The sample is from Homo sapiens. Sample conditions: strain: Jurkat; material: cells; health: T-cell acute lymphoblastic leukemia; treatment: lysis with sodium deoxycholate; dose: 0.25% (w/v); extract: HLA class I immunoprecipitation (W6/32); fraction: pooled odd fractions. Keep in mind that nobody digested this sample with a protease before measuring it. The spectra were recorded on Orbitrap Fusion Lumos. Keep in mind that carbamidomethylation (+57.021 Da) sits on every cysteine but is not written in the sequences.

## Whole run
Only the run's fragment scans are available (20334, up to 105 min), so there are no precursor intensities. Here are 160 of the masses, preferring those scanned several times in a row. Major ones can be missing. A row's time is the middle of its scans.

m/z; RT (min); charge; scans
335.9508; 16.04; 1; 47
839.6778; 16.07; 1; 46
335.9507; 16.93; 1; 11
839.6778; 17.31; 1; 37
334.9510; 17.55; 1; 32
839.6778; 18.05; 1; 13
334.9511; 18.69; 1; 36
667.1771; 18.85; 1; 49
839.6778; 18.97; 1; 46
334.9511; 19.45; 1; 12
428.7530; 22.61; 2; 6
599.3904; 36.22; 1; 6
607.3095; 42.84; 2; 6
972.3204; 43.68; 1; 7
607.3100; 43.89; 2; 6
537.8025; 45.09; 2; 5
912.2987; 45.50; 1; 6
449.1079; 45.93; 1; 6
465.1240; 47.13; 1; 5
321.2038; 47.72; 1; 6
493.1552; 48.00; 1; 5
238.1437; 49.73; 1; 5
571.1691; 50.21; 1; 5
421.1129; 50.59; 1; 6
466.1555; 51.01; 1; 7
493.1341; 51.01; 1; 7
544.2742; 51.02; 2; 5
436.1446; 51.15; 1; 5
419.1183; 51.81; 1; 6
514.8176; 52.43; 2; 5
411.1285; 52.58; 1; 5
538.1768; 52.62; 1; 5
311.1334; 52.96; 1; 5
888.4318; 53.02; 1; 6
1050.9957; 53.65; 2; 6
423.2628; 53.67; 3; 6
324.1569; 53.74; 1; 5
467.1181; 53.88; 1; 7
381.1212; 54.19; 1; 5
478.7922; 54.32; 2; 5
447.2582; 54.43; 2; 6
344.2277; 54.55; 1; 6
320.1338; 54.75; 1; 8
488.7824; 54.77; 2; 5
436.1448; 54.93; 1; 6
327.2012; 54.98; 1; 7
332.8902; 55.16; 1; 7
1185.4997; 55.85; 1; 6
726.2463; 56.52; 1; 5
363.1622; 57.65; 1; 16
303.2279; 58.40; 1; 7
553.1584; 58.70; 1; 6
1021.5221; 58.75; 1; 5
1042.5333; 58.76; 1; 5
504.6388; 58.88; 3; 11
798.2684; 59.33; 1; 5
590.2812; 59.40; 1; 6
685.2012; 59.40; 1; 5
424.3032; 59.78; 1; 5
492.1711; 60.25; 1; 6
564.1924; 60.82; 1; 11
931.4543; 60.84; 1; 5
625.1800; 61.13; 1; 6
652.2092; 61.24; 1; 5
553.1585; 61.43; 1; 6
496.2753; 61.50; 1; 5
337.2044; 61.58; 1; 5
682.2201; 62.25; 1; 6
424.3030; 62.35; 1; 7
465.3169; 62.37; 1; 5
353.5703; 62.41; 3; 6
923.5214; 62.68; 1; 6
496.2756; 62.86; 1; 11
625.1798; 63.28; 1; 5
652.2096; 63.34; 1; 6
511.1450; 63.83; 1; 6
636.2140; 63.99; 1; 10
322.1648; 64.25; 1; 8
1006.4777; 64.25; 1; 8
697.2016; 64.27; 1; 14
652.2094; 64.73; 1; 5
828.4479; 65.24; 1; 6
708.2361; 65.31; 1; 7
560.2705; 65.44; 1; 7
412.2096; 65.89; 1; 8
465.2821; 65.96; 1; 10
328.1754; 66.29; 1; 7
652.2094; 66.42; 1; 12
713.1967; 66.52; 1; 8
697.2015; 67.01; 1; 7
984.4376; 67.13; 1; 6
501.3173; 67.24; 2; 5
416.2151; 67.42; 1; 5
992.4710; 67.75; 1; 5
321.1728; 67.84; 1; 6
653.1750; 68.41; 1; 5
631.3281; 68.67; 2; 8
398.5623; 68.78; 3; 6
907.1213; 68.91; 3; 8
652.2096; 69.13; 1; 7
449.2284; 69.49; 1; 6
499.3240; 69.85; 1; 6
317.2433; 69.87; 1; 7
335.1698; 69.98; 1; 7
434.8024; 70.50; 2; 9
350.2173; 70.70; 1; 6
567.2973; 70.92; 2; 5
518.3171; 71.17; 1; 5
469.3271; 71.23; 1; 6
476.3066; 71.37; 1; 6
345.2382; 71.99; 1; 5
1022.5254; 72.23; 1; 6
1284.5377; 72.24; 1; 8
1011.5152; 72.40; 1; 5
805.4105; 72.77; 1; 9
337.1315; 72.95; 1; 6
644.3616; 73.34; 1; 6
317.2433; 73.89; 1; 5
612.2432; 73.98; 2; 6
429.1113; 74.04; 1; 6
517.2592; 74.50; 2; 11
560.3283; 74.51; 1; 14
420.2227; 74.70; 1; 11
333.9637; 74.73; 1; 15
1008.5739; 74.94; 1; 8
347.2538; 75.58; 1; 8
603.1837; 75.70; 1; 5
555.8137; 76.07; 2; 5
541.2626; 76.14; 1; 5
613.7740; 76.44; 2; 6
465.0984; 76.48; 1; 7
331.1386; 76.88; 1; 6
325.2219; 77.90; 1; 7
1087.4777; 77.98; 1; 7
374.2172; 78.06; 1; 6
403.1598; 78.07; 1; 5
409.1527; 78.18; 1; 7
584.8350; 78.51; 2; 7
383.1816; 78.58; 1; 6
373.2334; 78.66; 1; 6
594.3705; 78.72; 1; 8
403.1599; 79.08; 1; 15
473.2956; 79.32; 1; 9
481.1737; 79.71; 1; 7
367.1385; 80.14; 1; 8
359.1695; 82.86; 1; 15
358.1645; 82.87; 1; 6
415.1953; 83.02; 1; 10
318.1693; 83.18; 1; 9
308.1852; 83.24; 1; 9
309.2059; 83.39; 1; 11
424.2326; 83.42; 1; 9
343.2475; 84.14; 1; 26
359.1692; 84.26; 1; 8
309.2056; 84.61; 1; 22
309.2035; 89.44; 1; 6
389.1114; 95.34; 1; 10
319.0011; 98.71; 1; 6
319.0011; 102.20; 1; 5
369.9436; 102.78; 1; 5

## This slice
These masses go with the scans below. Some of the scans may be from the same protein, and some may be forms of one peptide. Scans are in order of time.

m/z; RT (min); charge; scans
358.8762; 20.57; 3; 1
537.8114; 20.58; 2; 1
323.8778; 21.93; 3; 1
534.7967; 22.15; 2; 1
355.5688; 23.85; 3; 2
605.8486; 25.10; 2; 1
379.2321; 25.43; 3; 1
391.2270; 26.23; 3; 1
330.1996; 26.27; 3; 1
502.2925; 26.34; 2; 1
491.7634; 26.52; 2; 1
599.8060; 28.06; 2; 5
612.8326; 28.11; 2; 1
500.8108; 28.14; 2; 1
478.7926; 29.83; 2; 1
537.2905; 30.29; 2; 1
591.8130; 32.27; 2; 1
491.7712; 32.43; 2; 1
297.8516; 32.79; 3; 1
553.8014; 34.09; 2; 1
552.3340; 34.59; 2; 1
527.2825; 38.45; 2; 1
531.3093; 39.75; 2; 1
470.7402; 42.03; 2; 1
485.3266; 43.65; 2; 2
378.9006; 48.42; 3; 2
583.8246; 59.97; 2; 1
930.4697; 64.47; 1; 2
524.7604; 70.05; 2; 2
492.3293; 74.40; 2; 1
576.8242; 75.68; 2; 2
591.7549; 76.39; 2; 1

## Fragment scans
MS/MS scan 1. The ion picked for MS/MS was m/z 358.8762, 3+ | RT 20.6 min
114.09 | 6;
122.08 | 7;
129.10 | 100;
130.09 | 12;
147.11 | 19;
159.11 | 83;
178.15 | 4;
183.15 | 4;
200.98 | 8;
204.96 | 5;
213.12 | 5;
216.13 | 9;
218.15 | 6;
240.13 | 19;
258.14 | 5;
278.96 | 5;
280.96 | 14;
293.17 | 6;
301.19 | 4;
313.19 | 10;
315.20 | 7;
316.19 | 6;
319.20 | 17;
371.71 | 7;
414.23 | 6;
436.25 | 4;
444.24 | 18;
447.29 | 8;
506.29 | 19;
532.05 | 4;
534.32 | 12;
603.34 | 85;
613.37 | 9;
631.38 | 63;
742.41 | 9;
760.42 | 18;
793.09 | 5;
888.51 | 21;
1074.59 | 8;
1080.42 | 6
Proposed peptide: SVKEPSKTAK
Estimated confidence: 0.99
From: Centrosomal protein of 78 kDa (CEP78, Q5JTW2)
What each peak is: [(129.10, "y1-18"), (130.09, "y1-17"), (147.11, "y1"), (159.11, "a2"), (216.13, "internal SK"), (218.15, "y2"), (240.13, "internal KE-18"), (258.14, "internal KE"), (301.19, "y3-18"), (313.19, "internal PSK"), (315.20, "b3"), (316.19, "y6^2+"), (319.20, "y3"), (371.71, "y7-18^2+"), (414.23, "internal PSKT"), (436.25, "y8-17^2+"), (444.24, "b4"), (447.29, "y4"), (534.32, "y5"), (613.37, "y6-18"), (631.38, "y6"), (742.41, "y7-18"), (760.42, "y7"), (888.51, "y8")]

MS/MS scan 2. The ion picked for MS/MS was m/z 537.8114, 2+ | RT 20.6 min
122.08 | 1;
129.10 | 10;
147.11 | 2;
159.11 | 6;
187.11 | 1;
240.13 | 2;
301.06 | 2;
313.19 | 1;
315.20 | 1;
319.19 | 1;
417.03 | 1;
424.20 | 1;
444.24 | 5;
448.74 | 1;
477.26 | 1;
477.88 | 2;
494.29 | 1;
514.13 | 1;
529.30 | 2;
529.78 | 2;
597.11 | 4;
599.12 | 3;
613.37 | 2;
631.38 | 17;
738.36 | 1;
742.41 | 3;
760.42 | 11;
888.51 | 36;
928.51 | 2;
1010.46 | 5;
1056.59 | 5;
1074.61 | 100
Same neutral mass as scan 1, in a different charge state and at about the same time. Recurring here: scan 1's b3, b4, y1, y3, y6, y7 and y8.
Proposed peptide: SVKEPSKTAK
Estimated confidence: 0.99
From: Centrosomal protein of 78 kDa (CEP78, Q5JTW2)
What each peak is: [(129.10, "y1-18"), (147.11, "y1"), (159.11, "a2"), (187.11, "b2"), (313.19, "internal PSK"), (315.20, "b3"), (319.19, "y3"), (444.24, "b4"), (494.29, "y9^2+"), (529.30, "precursor-17^2+"), (613.37, "y6-18"), (631.38, "y6"), (742.41, "y7-18"), (760.42, "y7"), (888.51, "y8"), (928.51, "b9"), (1074.61, "precursor")]

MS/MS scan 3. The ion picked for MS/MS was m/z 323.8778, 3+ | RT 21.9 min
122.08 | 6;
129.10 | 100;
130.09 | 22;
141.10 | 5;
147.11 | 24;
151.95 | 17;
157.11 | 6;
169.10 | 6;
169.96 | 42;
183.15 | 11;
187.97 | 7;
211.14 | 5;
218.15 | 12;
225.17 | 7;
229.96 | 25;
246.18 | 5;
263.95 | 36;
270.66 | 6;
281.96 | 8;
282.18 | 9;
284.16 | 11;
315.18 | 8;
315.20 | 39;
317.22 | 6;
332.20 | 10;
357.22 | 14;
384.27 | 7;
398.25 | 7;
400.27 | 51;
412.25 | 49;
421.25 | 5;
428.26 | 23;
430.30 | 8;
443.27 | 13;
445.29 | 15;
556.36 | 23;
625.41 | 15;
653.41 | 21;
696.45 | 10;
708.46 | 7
Proposed peptide: RTGKPIAVK
Estimated confidence: 0.99
From: Cold shock domain-containing protein E1 (CSDE1, O75534)
What each peak is: [(129.10, "y1-18"), (130.09, "y1-17"), (147.11, "y1"), (246.18, "y2"), (270.66, "b5^2+"), (282.18, "internal PIA"), (315.18, "b3"), (317.22, "y3"), (430.30, "y4"), (443.27, "b4"), (625.41, "a6"), (653.41, "b6")]

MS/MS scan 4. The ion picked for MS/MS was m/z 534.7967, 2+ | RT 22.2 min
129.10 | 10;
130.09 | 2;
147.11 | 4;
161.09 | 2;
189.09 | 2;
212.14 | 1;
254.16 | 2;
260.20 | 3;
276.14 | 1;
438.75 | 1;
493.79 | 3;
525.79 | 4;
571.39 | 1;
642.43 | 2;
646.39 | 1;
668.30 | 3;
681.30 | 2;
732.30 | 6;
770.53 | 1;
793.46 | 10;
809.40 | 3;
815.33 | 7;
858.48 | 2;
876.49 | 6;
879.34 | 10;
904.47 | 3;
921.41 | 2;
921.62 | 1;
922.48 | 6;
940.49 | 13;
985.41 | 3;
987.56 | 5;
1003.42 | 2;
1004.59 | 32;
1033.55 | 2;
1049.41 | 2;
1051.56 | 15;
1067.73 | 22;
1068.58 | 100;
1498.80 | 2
Proposed peptide: KM(ox)FNGSKLK
Estimated confidence: 0.99
From: E3 ubiquitin-protein transferase RMND5A (RMND5A, Q9H871)
What each peak is: [(129.10, "y1-18"), (130.09, "y1-17"), (147.11, "y1"), (212.14, "b2-64"), (260.20, "y2"), (276.14, "b2"), (525.79, "precursor-18^2+"), (646.39, "y6"), (681.30, "b6"), (793.46, "y7"), (809.40, "b7"), (858.48, "b8-64"), (876.49, "y8-64"), (904.47, "b8-18"), (922.48, "b8"), (940.49, "y8"), (1068.58, "precursor")]

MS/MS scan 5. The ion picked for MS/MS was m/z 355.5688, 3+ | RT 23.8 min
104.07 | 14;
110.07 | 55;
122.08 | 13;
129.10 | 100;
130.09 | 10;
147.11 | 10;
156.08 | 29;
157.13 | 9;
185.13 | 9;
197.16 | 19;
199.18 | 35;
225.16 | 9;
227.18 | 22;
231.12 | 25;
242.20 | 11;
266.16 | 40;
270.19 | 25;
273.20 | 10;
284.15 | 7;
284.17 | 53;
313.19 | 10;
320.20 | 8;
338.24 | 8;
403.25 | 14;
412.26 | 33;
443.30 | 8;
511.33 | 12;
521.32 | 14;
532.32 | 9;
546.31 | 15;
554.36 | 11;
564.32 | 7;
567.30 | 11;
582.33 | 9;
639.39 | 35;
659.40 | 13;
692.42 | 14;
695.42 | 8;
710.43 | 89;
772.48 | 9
Proposed peptide: KLLAGAVKHK
Estimated confidence: 0.99
From: PSME3-interacting protein (PSME3IP1, Q9GZU8)
What each peak is: [(110.07, "immonium H"), (129.10, "y1-18"), (130.09, "y1-17"), (147.11, "y1"), (225.16, "b2-17"), (266.16, "y2-18"), (284.17, "y2"), (313.19, "internal LAGA"), (320.20, "y6^2+"), (338.24, "b3-17"), (412.26, "y3"), (511.33, "y4"), (554.36, "b6"), (639.39, "y6"), (710.43, "y7")]

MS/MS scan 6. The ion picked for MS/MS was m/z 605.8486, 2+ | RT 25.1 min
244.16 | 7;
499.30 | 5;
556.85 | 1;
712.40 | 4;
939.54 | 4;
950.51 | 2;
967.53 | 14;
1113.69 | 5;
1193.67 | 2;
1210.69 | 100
Proposed peptide: RVKDPNSGLPK
Estimated confidence: 0.60
From: Drebrin-like protein (DBNL, Q9UJU6), if the peptide is right
What each peak is: [(244.16, "y2"), (499.30, "b4"), (712.40, "y7"), (939.54, "a9"), (950.51, "b9-17"), (967.53, "b9"), (1210.69, "precursor")]

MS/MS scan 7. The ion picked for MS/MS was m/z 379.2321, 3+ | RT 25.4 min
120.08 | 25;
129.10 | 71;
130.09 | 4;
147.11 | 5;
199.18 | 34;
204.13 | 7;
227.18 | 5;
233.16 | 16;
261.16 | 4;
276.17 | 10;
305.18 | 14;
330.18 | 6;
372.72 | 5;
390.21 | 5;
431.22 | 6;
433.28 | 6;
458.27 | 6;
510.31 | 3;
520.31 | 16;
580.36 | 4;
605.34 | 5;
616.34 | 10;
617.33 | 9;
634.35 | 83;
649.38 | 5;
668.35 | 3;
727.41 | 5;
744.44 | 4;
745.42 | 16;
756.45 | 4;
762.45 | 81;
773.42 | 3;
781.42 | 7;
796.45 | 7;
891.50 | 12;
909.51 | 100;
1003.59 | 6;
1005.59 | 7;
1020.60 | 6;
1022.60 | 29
Proposed peptide: IIFKNSKTGK
Estimated confidence: 0.99
From: FACT complex subunit SSRP1 (SSRP1, Q08945)
What each peak is: [(120.08, "immonium F"), (129.10, "y1-18"), (130.09, "y1-17"), (147.11, "y1"), (199.18, "a2"), (204.13, "y2"), (227.18, "b2"), (233.16, "internal IF-28"), (261.16, "internal IF"), (276.17, "internal FK"), (305.18, "y3"), (330.18, "internal KNS"), (372.72, "y7-18^2+"), (390.21, "internal FKN"), (431.22, "internal NSKT"), (433.28, "y4"), (458.27, "b8-17^2+"), (520.31, "y5"), (616.34, "y6-18"), (617.33, "y6-17"), (634.35, "y6"), (744.44, "y7-18"), (745.42, "y7-17"), (762.45, "y7"), (891.50, "y8-18"), (909.51, "y8"), (1022.60, "y9")]

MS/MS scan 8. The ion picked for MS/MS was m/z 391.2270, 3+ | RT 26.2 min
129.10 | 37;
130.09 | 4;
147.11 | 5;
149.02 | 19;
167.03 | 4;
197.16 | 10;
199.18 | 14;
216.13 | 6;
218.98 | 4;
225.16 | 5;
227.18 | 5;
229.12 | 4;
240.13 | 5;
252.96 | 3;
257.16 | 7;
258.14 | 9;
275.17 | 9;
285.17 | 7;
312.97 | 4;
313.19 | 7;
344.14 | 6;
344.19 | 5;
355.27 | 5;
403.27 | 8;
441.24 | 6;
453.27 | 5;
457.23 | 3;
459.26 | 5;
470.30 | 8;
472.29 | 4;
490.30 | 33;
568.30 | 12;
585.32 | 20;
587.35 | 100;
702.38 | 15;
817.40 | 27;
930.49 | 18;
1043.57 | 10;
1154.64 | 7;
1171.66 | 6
Proposed peptide: KLLDDPSKQK
Estimated confidence: 0.99
From: SWI/SNF-related matrix-associated actin-dependent regulator of chromatin subfamily D member 2 (SMARCD2, Q92925) (or a close relative)
What each peak is: [(129.10, "y1-18"), (130.09, "y1-17"), (147.11, "y1"), (199.18, "internal LL-28"), (216.13, "internal SK"), (225.16, "b2-17"), (227.18, "internal LL"), (229.12, "internal LD"), (257.16, "y2-18"), (258.14, "y2-17"), (275.17, "y2"), (285.17, "y5-18^2+"), (313.19, "internal PSK"), (344.14, "internal LDD"), (344.19, "internal SKQ"), (355.27, "b3"), (403.27, "y3"), (441.24, "internal PSKQ"), (453.27, "b4-17"), (457.23, "internal LLDD"), (470.30, "b4"), (472.29, "y4-18"), (490.30, "y4"), (568.30, "b5-17"), (585.32, "b5"), (587.35, "y5"), (702.38, "y6"), (817.40, "y7"), (930.49, "y8"), (1043.57, "y9"), (1171.66, "precursor")]

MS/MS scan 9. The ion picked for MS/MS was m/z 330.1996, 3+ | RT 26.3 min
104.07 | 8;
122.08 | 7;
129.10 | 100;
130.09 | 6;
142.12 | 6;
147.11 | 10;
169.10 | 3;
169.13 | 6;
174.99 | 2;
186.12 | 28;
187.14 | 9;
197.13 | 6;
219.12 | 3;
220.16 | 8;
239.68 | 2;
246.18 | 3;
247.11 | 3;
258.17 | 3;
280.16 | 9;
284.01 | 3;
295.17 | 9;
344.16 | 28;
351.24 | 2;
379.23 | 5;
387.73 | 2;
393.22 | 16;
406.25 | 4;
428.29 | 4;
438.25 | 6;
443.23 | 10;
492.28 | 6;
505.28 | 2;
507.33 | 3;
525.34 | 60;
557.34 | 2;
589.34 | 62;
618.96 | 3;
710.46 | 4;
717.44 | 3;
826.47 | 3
Proposed peptide: LTGKPVM(ox)VK
Estimated confidence: 0.99
From: Small nuclear ribonucleoprotein F (SNRPF, P62306)
What each peak is: [(129.10, "y1-18"), (130.09, "y1-17"), (147.11, "y1"), (187.14, "a2"), (197.13, "b2-18"), (246.18, "y2"), (295.17, "y5^2+"), (344.16, "internal PVM(ox)"), (387.73, "y7^2+"), (393.22, "y3"), (406.25, "y8-64^2+"), (428.29, "y4-64"), (438.25, "y8^2+"), (443.23, "internal PVM(ox)V"), (492.28, "y4"), (525.34, "y5-64"), (589.34, "y5"), (710.46, "y7-64"), (717.44, "y6")]

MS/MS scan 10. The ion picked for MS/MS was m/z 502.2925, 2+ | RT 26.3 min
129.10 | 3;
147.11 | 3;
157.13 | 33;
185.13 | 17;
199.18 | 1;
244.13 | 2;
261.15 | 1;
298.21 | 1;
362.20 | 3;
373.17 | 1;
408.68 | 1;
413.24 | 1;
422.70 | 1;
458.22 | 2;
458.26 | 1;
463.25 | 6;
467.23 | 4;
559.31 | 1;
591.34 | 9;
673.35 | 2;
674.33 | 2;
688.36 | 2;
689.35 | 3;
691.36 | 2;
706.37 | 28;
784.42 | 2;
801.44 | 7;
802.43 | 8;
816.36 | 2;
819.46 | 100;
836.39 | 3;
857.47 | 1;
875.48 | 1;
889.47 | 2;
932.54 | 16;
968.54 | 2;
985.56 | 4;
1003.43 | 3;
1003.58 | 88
Proposed peptide: AILDKTTNK
Estimated confidence: 0.99
From: RNA-binding motif, single-stranded-interacting protein 1 (RBMS1, P29558) (or a close relative)
What each peak is: [(129.10, "y1-18"), (147.11, "y1"), (157.13, "a2"), (185.13, "b2"), (244.13, "y2-17"), (261.15, "y2"), (298.21, "b3"), (362.20, "y3"), (413.24, "b4"), (458.26, "y8-17^2+"), (463.25, "y4"), (591.34, "y5"), (688.36, "y6-18"), (689.35, "y6-17"), (706.37, "y6"), (801.44, "y7-18"), (802.43, "y7-17"), (819.46, "y7"), (857.47, "b8"), (932.54, "y8"), (1003.58, "precursor")]

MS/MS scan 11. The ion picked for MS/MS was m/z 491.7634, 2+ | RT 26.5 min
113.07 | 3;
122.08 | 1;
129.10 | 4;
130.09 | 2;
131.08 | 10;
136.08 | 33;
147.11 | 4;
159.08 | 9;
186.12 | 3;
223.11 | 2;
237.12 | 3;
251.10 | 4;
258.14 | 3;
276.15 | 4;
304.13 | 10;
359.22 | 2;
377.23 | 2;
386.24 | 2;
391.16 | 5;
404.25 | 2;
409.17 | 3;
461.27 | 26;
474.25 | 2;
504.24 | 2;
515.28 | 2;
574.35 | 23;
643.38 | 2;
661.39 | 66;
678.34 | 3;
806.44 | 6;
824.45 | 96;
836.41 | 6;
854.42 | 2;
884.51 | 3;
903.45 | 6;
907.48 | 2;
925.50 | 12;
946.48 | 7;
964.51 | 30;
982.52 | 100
Proposed peptide: GTYSIGKEK
Estimated confidence: 0.98
From: DNA cross-link repair 1A protein (DCLRE1A, Q6PJP8)
What each peak is: [(129.10, "y1-18"), (130.09, "y1-17"), (131.08, "a2"), (136.08, "immonium Y"), (147.11, "y1"), (159.08, "b2"), (186.12, "internal GK"), (223.11, "internal YS-28"), (251.10, "internal YS"), (258.14, "y2-18"), (276.15, "y2"), (304.13, "b3-18"), (386.24, "y3-18"), (391.16, "b4-18"), (404.25, "y3"), (409.17, "b4"), (461.27, "y4"), (504.24, "b5-18"), (574.35, "y5"), (643.38, "y6-18"), (661.39, "y6"), (806.44, "y7-18"), (824.45, "y7"), (836.41, "b8"), (907.48, "y8-18"), (925.50, "y8"), (982.52, "precursor")]

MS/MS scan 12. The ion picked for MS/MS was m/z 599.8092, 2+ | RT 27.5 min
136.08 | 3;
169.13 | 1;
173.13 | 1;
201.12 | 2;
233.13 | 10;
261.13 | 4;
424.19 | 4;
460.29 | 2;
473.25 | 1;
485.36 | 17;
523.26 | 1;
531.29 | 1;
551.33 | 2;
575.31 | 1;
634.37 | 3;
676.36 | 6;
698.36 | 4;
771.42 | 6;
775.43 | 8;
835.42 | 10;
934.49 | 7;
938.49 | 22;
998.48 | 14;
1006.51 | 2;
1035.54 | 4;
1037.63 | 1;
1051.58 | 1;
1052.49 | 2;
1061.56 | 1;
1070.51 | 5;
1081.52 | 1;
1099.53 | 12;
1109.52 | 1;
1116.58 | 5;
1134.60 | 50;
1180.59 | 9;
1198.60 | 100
Proposed peptide: M(ox)IYVTDKGQK
Estimated confidence: 0.99
From: Probable arginine--tRNA ligase, mitochondrial (RARS2, Q5T160)
What each peak is: [(136.08, "immonium Y"), (233.13, "a2"), (261.13, "b2"), (424.19, "b3"), (460.29, "y4"), (523.26, "b4"), (575.31, "y5"), (676.36, "y6"), (775.43, "y7"), (938.49, "y8"), (1051.58, "y9"), (1198.60, "precursor")]

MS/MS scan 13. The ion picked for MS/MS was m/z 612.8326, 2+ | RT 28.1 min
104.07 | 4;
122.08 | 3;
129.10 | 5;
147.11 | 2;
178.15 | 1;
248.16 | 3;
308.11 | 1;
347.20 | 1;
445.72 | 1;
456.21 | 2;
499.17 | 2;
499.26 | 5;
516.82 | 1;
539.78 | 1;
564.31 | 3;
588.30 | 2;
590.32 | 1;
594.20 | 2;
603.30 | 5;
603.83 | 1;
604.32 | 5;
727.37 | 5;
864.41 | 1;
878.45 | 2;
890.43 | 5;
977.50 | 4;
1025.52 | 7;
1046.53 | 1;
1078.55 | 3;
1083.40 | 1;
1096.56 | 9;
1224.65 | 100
Proposed peptide: KAFNQSSTLTK
Estimated confidence: 0.99
From: Zinc finger protein 714 (ZNF714, Q96N38) (or a close relative)
What each peak is: [(129.10, "y1-18"), (147.11, "y1"), (248.16, "y2"), (347.20, "b3"), (539.78, "b10^2+"), (603.83, "precursor-18^2+"), (604.32, "precursor-17^2+"), (864.41, "b8"), (878.45, "y8"), (977.50, "b9"), (1025.52, "y9"), (1078.55, "b10"), (1096.56, "y10"), (1224.65, "precursor")]

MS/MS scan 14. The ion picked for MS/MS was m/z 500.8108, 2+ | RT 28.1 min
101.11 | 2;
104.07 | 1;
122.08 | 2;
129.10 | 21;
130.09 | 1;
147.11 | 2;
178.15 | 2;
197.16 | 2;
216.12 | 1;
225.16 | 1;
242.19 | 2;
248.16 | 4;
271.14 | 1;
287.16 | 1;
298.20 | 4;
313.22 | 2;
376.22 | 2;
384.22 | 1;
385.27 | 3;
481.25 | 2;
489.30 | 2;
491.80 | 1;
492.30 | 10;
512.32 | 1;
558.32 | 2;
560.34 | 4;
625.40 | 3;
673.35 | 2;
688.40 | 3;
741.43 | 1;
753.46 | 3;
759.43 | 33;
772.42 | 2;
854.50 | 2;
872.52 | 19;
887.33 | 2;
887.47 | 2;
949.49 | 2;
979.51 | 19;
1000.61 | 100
Proposed peptide: LKAQALTQK
Estimated confidence: 0.90
Other possibilities: LKAQALQTK, probability 0.05
From: ATP-dependent zinc metalloprotease YME1L1 (YME1L1, Q96TA2)
What each peak is for the first candidate: [(101.11, "immonium K"), (129.10, "y1-18"), (130.09, "y1-17"), (147.11, "y1"), (225.16, "b2-17"), (242.19, "b2"), (271.14, "internal AQA"), (313.22, "b3"), (376.22, "y3"), (384.22, "internal AQAL"), (489.30, "y4"), (491.80, "precursor-18^2+"), (492.30, "precursor-17^2+"), (512.32, "b5"), (560.34, "y5"), (625.40, "b6"), (688.40, "y6"), (741.43, "y7-18"), (759.43, "y7"), (1000.61, "precursor")]

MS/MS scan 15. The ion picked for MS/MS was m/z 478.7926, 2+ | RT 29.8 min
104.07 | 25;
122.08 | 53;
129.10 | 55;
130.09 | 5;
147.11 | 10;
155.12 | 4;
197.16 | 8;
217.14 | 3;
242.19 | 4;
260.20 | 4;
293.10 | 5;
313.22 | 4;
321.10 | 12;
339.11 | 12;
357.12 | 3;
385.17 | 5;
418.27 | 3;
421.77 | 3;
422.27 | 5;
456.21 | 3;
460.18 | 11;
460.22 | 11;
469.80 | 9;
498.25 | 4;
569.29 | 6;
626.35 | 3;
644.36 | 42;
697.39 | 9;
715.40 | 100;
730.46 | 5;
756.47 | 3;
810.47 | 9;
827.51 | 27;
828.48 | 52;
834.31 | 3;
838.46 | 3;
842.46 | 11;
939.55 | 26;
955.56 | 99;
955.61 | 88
Proposed peptide: KIAPESAIK
Estimated confidence: 0.99
From: Mitochondrial adenyl nucleotide antiporter SLC25A25 (SLC25A25, Q6KCM7) (or a close relative)
What each peak is: [(129.10, "y1-18"), (130.09, "y1-17"), (147.11, "y1"), (242.19, "b2"), (260.20, "y2"), (313.22, "b3"), (385.17, "internal APES"), (418.27, "y4"), (498.25, "internal PESAI"), (626.35, "b6"), (644.36, "y6"), (697.39, "b7"), (715.40, "y7"), (810.47, "b8"), (828.48, "y8")]

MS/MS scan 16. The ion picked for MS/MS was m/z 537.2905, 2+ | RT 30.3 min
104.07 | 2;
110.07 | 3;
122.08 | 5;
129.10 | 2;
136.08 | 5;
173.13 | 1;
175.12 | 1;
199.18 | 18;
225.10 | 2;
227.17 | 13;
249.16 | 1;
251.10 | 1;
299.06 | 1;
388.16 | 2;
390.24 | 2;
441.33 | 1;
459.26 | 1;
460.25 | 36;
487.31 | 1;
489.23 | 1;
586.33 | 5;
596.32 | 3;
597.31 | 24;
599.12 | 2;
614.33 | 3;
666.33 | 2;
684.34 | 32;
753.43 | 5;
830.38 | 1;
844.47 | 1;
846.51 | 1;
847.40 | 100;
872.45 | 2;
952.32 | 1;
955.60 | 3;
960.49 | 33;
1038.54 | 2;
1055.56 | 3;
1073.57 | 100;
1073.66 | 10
Proposed peptide: LLYSHPTSR
Estimated confidence: 0.99
From: Sialidase-3 (NEU3, Q9UQ49)
What each peak is: [(110.07, "immonium H"), (136.08, "immonium Y"), (175.12, "y1"), (199.18, "a2"), (225.10, "internal SH"), (227.17, "b2"), (251.10, "internal YS"), (388.16, "internal YSH"), (390.24, "b3"), (459.26, "b4-18"), (460.25, "y4"), (586.33, "a5"), (596.32, "b5-18"), (597.31, "y5"), (614.33, "b5"), (666.33, "y6-18"), (684.34, "y6"), (830.38, "y7-17"), (847.40, "y7"), (960.49, "y8"), (1073.57, "precursor")]

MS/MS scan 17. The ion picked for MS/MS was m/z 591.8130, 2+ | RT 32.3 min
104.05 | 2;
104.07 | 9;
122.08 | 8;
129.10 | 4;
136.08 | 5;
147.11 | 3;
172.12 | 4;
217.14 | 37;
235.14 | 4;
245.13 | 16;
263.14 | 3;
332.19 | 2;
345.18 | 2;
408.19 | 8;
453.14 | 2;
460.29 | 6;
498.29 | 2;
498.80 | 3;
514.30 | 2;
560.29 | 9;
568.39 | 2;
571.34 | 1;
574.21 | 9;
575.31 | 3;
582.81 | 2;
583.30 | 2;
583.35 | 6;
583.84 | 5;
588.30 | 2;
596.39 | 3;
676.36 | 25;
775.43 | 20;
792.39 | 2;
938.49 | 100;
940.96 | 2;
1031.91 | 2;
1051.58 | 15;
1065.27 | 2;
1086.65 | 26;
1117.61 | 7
Relative to scan 12, the neutral mass is about 15.99 Da lighter. Shared peaks include scan 12's y4, y5, y6, y7, y8 and y9. Moved by the same mass: that scan's b2 to 245.13, b3 to 408.19.
Proposed peptide: MIYVTDKGQK
Estimated confidence: 0.99
From: Probable arginine--tRNA ligase, mitochondrial (RARS2, Q5T160)
What each peak is: [(104.05, "immonium M"), (129.10, "y1-18"), (136.08, "immonium Y"), (147.11, "y1"), (217.14, "a2"), (235.14, "internal YV-28"), (245.13, "b2"), (263.14, "internal YV"), (332.19, "y3"), (345.18, "internal TDK"), (408.19, "b3"), (460.29, "y4"), (575.31, "y5"), (582.81, "precursor-18^2+"), (583.30, "precursor-17^2+"), (676.36, "y6"), (775.43, "y7"), (938.49, "y8"), (1051.58, "y9")]

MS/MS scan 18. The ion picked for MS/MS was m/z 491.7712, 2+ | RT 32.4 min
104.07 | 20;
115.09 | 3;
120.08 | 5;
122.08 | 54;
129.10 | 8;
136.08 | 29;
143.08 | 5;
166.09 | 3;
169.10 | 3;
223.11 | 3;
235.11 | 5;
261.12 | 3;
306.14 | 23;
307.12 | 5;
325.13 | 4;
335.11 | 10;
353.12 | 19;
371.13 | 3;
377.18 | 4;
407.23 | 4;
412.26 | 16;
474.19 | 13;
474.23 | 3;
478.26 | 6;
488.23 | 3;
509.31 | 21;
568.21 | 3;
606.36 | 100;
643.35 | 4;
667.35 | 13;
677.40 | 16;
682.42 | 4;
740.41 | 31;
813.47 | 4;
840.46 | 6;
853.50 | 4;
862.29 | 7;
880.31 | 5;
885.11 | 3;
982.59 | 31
Proposed peptide: AAYAPPPPAK
Estimated confidence: 0.99
From: DNA (cytosine-5)-methyltransferase 3A (DNMT3A, Q9Y6K1)
What each peak is: [(115.09, "a2"), (129.10, "y1-18"), (136.08, "immonium Y"), (143.08, "b2"), (169.10, "internal AP"), (235.11, "internal AY"), (306.14, "b3"), (377.18, "b4"), (412.26, "y4"), (474.23, "b5"), (509.31, "y5"), (606.36, "y6"), (677.40, "y7"), (840.46, "y8")]

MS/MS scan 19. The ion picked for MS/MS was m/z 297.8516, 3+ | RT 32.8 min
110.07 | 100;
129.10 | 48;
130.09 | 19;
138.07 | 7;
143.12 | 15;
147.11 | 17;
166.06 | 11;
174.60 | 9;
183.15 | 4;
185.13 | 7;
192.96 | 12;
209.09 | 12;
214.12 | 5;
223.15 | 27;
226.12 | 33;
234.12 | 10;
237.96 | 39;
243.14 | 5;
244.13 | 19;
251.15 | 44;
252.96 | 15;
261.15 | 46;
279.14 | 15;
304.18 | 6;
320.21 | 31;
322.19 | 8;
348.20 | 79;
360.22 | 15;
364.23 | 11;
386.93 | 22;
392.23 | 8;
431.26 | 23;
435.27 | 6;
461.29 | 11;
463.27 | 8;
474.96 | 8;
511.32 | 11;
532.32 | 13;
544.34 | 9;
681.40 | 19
Proposed peptide: PLHIAVNK
Estimated confidence: 0.99
From: E3 ubiquitin-protein ligase MIB1 (MIB1, Q86YT6)
What each peak is: [(110.07, "immonium H"), (129.10, "y1-18"), (130.09, "y1-17"), (147.11, "y1"), (174.60, "b3^2+"), (183.15, "a2"), (185.13, "internal IA"), (214.12, "internal VN"), (223.15, "internal LH-28"), (243.14, "y2-18"), (244.13, "y2-17"), (251.15, "internal LH"), (261.15, "y2"), (320.21, "a3"), (322.19, "internal HIA"), (348.20, "b3"), (360.22, "y3"), (364.23, "internal LHI"), (431.26, "y4"), (435.27, "internal LHIA"), (461.29, "b4"), (532.32, "b5"), (544.34, "y5"), (681.40, "y6")]

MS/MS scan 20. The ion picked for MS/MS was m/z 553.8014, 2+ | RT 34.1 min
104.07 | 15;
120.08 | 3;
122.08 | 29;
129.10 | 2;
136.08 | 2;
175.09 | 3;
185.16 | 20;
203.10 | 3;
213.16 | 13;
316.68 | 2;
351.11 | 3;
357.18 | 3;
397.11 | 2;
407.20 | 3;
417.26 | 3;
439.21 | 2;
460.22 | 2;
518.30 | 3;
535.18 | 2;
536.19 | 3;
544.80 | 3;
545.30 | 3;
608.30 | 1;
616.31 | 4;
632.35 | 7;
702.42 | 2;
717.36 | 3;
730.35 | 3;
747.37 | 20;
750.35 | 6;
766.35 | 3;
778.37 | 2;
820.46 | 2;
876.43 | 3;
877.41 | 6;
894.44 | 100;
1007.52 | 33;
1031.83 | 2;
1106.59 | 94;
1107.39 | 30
Proposed peptide: VLFDNTGRGK
Estimated confidence: 0.99
From: AP-1 complex subunit mu-1 (AP1M1, Q9BXS5)
What each peak is: [(120.08, "immonium F"), (129.10, "y1-18"), (185.16, "a2"), (213.16, "b2"), (316.68, "y6^2+"), (417.26, "y4"), (439.21, "y8-17^2+"), (518.30, "y5"), (544.80, "precursor-18^2+"), (632.35, "y6"), (747.37, "b7"), (876.43, "y8-18"), (877.41, "y8-17"), (894.44, "y8"), (1007.52, "y9"), (1106.59, "precursor")]

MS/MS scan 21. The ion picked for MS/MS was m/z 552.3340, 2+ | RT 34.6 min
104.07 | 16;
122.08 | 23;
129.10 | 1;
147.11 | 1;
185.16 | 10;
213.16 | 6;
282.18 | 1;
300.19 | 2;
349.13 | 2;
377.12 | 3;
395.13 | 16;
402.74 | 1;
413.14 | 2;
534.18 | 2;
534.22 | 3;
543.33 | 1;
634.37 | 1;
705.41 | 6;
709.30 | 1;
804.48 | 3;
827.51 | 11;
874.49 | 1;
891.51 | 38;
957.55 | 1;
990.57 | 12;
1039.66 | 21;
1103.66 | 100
Proposed peptide: IVSVAARM(ox)LK
Estimated confidence: 0.99
From: Isochorismatase domain-containing protein 2 (ISOC2, Q96AB3)
What each peak is: [(129.10, "y1-18"), (147.11, "y1"), (185.16, "a2"), (213.16, "b2"), (282.18, "b3-18"), (300.19, "b3"), (402.74, "y7^2+"), (543.33, "precursor-18^2+"), (634.37, "y5"), (705.41, "y6"), (804.48, "y7"), (827.51, "y8-64"), (874.49, "y8-17"), (891.51, "y8"), (957.55, "b9"), (990.57, "y9"), (1103.66, "precursor")]

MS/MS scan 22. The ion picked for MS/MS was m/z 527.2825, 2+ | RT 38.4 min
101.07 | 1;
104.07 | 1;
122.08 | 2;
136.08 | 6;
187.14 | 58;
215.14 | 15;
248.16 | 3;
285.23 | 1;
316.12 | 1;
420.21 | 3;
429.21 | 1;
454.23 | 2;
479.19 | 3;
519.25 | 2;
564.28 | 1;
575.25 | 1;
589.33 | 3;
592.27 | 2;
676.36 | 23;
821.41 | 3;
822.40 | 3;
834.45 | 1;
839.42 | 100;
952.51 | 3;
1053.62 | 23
Proposed peptide: TLYSNNITK
Estimated confidence: 0.99
From: NAD(P) transhydrogenase, mitochondrial (NNT, Q13423)
What each peak is: [(136.08, "immonium Y"), (187.14, "a2"), (215.14, "b2"), (248.16, "y2"), (316.12, "internal SNN"), (420.21, "y7^2+"), (429.21, "internal SNNI"), (479.19, "internal YSNN"), (589.33, "y5"), (676.36, "y6"), (821.41, "y7-18"), (822.40, "y7-17"), (839.42, "y7"), (952.51, "y8")]

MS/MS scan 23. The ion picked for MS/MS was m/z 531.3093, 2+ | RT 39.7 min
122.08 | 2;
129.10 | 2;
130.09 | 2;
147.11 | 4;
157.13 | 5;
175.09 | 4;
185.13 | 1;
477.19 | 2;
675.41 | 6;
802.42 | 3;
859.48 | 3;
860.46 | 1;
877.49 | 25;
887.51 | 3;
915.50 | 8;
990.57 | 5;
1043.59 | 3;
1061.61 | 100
Proposed peptide: ALETIHHLK
Estimated confidence: 0.95
From: DmX-like protein 2 (DMXL2, Q8TDJ6)
What each peak is: [(129.10, "y1-18"), (130.09, "y1-17"), (147.11, "y1"), (157.13, "a2"), (185.13, "b2"), (802.42, "b7"), (859.48, "y7-18"), (860.46, "y7-17"), (877.49, "y7"), (887.51, "a8"), (915.50, "b8"), (990.57, "y8"), (1061.61, "precursor")]

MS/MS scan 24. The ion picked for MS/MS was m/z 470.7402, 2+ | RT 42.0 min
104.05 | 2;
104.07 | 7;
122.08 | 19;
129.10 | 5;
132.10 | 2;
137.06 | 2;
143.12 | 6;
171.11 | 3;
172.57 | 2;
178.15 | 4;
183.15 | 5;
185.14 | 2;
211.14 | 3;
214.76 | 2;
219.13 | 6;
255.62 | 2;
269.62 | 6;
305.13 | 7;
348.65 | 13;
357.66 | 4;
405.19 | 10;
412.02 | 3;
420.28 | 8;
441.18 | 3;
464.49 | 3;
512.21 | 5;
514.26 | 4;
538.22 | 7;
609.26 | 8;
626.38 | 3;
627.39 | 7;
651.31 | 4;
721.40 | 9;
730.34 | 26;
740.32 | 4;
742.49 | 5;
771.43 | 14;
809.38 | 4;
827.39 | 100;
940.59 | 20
Proposed peptide: LPTDSHASL
Estimated confidence: 0.99
From: Transportin-3 (TNPO3, Q9Y5L0)
What each peak is: [(132.10, "y1"), (183.15, "a2"), (211.14, "b2"), (219.13, "y2"), (405.19, "b8^2+"), (514.26, "y5"), (538.22, "internal PTDSH"), (609.26, "internal PTDSHA"), (651.31, "b6"), (730.34, "y7"), (809.38, "b8"), (827.39, "y8")]

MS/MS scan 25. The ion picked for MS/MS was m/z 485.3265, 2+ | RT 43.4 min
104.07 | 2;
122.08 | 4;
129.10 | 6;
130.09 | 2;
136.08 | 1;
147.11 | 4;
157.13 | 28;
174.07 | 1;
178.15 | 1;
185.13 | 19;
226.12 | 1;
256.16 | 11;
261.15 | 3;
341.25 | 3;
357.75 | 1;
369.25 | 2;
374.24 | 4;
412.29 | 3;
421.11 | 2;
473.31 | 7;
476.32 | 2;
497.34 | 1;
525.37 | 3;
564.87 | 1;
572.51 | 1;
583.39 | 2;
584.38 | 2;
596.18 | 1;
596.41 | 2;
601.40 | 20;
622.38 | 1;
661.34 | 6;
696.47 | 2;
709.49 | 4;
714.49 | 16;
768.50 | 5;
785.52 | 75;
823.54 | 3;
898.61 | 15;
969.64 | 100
Proposed peptide: ALAIKVLNK
Estimated confidence: 0.99
From: Proteasome subunit alpha type-4 (PSMA4, P25789)
What each peak is: [(129.10, "y1-18"), (130.09, "y1-17"), (147.11, "y1"), (157.13, "a2"), (185.13, "b2"), (256.16, "b3"), (261.15, "y2"), (341.25, "a4"), (357.75, "y6^2+"), (369.25, "b4"), (374.24, "y3"), (412.29, "internal AIKV"), (473.31, "y4"), (476.32, "precursor-18^2+"), (497.34, "b5"), (584.38, "y5-17"), (596.41, "b6"), (601.40, "y5"), (709.49, "b7"), (714.49, "y6"), (768.50, "y7-17"), (785.52, "y7"), (823.54, "b8"), (898.61, "y8"), (969.64, "precursor")]

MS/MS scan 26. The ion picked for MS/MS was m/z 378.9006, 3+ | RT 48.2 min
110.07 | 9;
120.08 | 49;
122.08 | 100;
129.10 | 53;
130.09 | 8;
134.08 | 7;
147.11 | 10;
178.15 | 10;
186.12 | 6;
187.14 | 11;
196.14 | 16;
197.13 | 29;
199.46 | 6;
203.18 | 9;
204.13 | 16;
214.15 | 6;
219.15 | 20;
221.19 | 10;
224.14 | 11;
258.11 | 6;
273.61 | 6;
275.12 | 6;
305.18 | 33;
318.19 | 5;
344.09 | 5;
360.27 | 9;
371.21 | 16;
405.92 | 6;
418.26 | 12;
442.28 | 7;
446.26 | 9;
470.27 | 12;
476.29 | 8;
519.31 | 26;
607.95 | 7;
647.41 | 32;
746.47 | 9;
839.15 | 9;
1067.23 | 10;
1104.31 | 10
Proposed peptide: QIFVKTLTGK
Estimated confidence: 0.99
From: Ubiquitin-ribosomal protein eL40 fusion protein (UBA52, P62987) (or a close relative)
What each peak is: [(120.08, "immonium F"), (129.10, "y1-18"), (130.09, "y1-17"), (147.11, "y1"), (186.12, "y2-18"), (204.13, "y2"), (214.15, "a2"), (224.14, "b2-18"), (305.18, "y3"), (371.21, "b3-18"), (418.26, "y4"), (470.27, "b4-18"), (476.29, "internal FVKT"), (519.31, "y5"), (647.41, "y6"), (746.47, "y7")]

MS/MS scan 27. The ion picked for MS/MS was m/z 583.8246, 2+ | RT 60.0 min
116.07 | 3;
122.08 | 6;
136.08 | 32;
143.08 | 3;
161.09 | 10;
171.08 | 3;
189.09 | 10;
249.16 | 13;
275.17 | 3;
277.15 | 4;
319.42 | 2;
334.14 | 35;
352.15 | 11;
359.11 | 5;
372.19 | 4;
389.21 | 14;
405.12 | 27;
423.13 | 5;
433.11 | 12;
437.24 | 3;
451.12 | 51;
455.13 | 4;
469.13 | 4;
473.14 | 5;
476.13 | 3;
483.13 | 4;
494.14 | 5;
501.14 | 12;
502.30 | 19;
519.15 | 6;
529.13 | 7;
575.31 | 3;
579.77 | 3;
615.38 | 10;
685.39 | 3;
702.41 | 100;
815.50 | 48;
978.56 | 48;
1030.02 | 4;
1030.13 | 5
Proposed peptide: STYISILNQK
Estimated confidence: 0.99
From: DmX-like protein 2 (DMXL2, Q8TDJ6)
What each peak is: [(136.08, "immonium Y"), (161.09, "a2"), (171.08, "b2-18"), (189.09, "b2"), (249.16, "internal YI-28"), (275.17, "y2"), (277.15, "internal YI"), (334.14, "b3-18"), (352.15, "b3"), (372.19, "y3-17"), (389.21, "y3"), (502.30, "y4"), (575.31, "precursor-17^2+"), (615.38, "y5"), (685.39, "y6-17"), (702.41, "y6"), (815.50, "y7"), (978.56, "y8")]

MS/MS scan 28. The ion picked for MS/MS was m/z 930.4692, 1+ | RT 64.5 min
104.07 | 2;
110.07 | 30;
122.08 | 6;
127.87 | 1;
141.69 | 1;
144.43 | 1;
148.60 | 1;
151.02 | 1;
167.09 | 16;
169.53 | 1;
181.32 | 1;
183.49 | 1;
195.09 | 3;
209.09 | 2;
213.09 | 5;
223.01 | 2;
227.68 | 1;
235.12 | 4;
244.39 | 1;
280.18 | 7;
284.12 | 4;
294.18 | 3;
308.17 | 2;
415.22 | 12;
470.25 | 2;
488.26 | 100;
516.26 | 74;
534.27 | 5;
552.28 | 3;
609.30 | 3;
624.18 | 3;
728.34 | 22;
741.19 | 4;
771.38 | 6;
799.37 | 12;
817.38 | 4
Proposed peptide: (pyro)-QPIGHPDAL
Estimated confidence: 0.99
From: POLG alternative reading frame (POLGARF, A0A3B3IS91)
What each peak is: [(110.07, "immonium H"), (167.09, "internal GH-28"), (195.09, "internal GH"), (209.09, "b2"), (213.09, "internal PD"), (235.12, "internal HP"), (284.12, "internal PDA"), (294.18, "a3"), (308.17, "internal IGH"), (415.22, "y4"), (488.26, "a5"), (516.26, "b5"), (534.27, "y5-18"), (552.28, "y5"), (609.30, "y6"), (728.34, "b7"), (771.38, "a8"), (799.37, "b8")]

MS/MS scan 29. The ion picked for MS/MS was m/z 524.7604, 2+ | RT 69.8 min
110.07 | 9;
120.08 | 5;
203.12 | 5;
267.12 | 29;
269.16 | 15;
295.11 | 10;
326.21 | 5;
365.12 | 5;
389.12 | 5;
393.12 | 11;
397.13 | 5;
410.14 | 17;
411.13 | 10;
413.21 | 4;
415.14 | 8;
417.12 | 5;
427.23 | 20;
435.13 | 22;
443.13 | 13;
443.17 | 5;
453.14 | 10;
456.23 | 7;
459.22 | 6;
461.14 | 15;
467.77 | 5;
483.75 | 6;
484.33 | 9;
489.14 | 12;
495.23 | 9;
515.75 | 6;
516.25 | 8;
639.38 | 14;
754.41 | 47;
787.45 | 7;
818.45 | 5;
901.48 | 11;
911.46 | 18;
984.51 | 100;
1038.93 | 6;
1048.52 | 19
Proposed peptide: M(ox)FDIVGTHL
Estimated confidence: 0.99
From: Death effector domain-containing protein (DEDD, O75618)
What each peak is: [(110.07, "immonium H"), (120.08, "immonium F"), (267.12, "a2"), (269.16, "y2"), (295.11, "b2"), (410.14, "b3"), (427.23, "y4"), (459.22, "b4-64"), (515.75, "precursor-18^2+"), (516.25, "precursor-17^2+"), (639.38, "y6"), (754.41, "y7"), (901.48, "y8")]

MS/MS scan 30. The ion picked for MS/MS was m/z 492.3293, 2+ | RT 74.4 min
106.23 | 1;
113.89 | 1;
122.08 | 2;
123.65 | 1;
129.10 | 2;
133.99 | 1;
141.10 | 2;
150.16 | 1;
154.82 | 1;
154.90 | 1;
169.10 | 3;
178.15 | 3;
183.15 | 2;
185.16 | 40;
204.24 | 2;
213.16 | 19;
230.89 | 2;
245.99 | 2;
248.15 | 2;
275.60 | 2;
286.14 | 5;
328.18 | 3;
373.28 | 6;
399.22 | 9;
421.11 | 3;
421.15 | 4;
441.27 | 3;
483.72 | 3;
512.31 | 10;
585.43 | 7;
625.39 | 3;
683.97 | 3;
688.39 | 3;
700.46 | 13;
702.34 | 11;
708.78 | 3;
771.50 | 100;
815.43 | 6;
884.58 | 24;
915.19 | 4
Proposed peptide: VLADVILLK
Estimated confidence: 0.99
From: FAD-dependent oxidoreductase domain-containing protein 2 (FOXRED2, Q8IWF2)
What each peak is: [(129.10, "y1-18"), (185.16, "a2"), (213.16, "b2"), (286.14, "internal ADV"), (328.18, "internal DVI"), (373.28, "y3"), (399.22, "b4"), (441.27, "internal DVIL"), (585.43, "y5"), (700.46, "y6"), (771.50, "y7"), (884.58, "y8")]

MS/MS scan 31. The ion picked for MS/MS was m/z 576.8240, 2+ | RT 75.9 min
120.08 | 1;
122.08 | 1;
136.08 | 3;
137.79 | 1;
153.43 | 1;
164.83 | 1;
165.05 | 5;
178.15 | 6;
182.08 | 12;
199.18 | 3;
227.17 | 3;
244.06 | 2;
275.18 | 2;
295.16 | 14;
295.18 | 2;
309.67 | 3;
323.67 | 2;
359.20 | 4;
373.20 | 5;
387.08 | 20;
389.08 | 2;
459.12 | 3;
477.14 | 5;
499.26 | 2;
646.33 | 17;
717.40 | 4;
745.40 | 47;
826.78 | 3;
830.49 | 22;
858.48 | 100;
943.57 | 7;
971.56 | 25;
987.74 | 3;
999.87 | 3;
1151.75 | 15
Proposed peptide: IRDNFVIIY
Estimated confidence: 0.95
From: AP-1 complex subunit mu-1 (AP1M1, Q9BXS5)
What each peak is: [(120.08, "immonium F"), (136.08, "immonium Y"), (182.08, "y1"), (199.18, "internal II-28"), (227.17, "internal II"), (295.16, "y2"), (323.67, "b5^2+"), (373.20, "b6^2+"), (499.26, "b4"), (646.33, "b5"), (717.40, "a6"), (745.40, "b6"), (830.49, "a7"), (858.48, "b7"), (943.57, "a8"), (971.56, "b8")]

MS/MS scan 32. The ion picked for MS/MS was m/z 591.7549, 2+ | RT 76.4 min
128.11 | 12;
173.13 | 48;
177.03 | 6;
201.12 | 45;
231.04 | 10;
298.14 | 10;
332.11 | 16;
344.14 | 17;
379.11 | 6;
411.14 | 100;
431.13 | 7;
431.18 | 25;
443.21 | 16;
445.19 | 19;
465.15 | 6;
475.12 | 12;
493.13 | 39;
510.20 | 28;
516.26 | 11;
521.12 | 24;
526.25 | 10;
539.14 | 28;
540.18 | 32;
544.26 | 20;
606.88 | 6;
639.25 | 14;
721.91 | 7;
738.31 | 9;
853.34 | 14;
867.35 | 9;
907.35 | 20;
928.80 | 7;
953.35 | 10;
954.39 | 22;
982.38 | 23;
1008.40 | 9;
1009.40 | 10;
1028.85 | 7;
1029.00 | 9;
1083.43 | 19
Proposed peptide: no confident match

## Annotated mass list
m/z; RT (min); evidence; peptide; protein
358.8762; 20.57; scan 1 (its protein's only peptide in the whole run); SVKEPSKTAK; CEP78 (rests on one peptide)
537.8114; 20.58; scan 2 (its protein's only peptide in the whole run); SVKEPSKTAK; CEP78 (rests on one peptide)
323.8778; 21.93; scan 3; RTGKPIAVK; CSDE1
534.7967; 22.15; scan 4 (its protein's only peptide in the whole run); KM(ox)FNGSKLK; RMND5A (rests on one peptide)
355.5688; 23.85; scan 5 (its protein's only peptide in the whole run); KLLAGAVKHK; PSME3IP1 (rests on one peptide)
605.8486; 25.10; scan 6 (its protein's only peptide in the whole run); RVKDPNSGLPK (uncertain); DBNL, if the peptide is right (rests on one peptide)
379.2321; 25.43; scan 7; IIFKNSKTGK; SSRP1
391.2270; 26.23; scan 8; KLLDDPSKQK; SMARCD2 (or a close relative)
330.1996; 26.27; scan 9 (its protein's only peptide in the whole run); LTGKPVM(ox)VK; SNRPF (rests on one peptide)
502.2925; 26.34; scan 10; AILDKTTNK; RBMS1 (or a close relative)
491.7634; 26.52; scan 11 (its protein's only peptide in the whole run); GTYSIGKEK; DCLRE1A (rests on one peptide)
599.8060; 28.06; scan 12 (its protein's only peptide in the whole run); M(ox)IYVTDKGQK; RARS2 (rests on one peptide)
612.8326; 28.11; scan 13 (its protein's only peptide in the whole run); KAFNQSSTLTK; ZNF714 (or a close relative) (rests on one peptide)
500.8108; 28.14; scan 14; LKAQALTQK; YME1L1
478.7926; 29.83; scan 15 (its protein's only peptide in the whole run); KIAPESAIK; SLC25A25 (or a close relative) (rests on one peptide)
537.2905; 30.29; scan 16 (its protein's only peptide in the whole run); LLYSHPTSR; NEU3 (rests on one peptide)
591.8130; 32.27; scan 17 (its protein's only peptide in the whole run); MIYVTDKGQK; RARS2 (rests on one peptide)
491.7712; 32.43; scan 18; AAYAPPPPAK; DNMT3A
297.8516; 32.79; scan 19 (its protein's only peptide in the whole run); PLHIAVNK; MIB1 (rests on one peptide)
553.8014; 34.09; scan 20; VLFDNTGRGK; AP1M1
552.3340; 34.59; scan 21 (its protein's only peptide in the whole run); IVSVAARM(ox)LK; ISOC2 (rests on one peptide)
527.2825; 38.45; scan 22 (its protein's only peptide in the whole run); TLYSNNITK; NNT (rests on one peptide)
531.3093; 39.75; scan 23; ALETIHHLK; DMXL2
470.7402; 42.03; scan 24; LPTDSHASL; TNPO3
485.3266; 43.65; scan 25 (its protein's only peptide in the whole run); ALAIKVLNK; PSMA4 (rests on one peptide)
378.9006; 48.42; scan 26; QIFVKTLTGK; UBA52 (or a close relative)
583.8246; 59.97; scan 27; STYISILNQK; DMXL2
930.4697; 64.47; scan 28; (pyro)-QPIGHPDAL; POLGARF
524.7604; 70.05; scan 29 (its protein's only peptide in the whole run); M(ox)FDIVGTHL; DEDD (rests on one peptide)
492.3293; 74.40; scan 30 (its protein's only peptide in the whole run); VLADVILLK; FOXRED2 (rests on one peptide)
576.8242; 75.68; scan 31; IRDNFVIIY; AP1M1
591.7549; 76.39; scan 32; unlabelled; -

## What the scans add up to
- Scans 20 and 31: 2 peptides of AP-1 complex subunit mu-1 (AP1M1, Q9BXS5). These scans cover residues 103-111 and 218-227 of its 423 residues.
- Scans 23 and 27: 2 peptides of DmX-like protein 2 (DMXL2, Q8TDJ6). These scans cover residues 308-316 and 1766-1775 of its 3036 residues.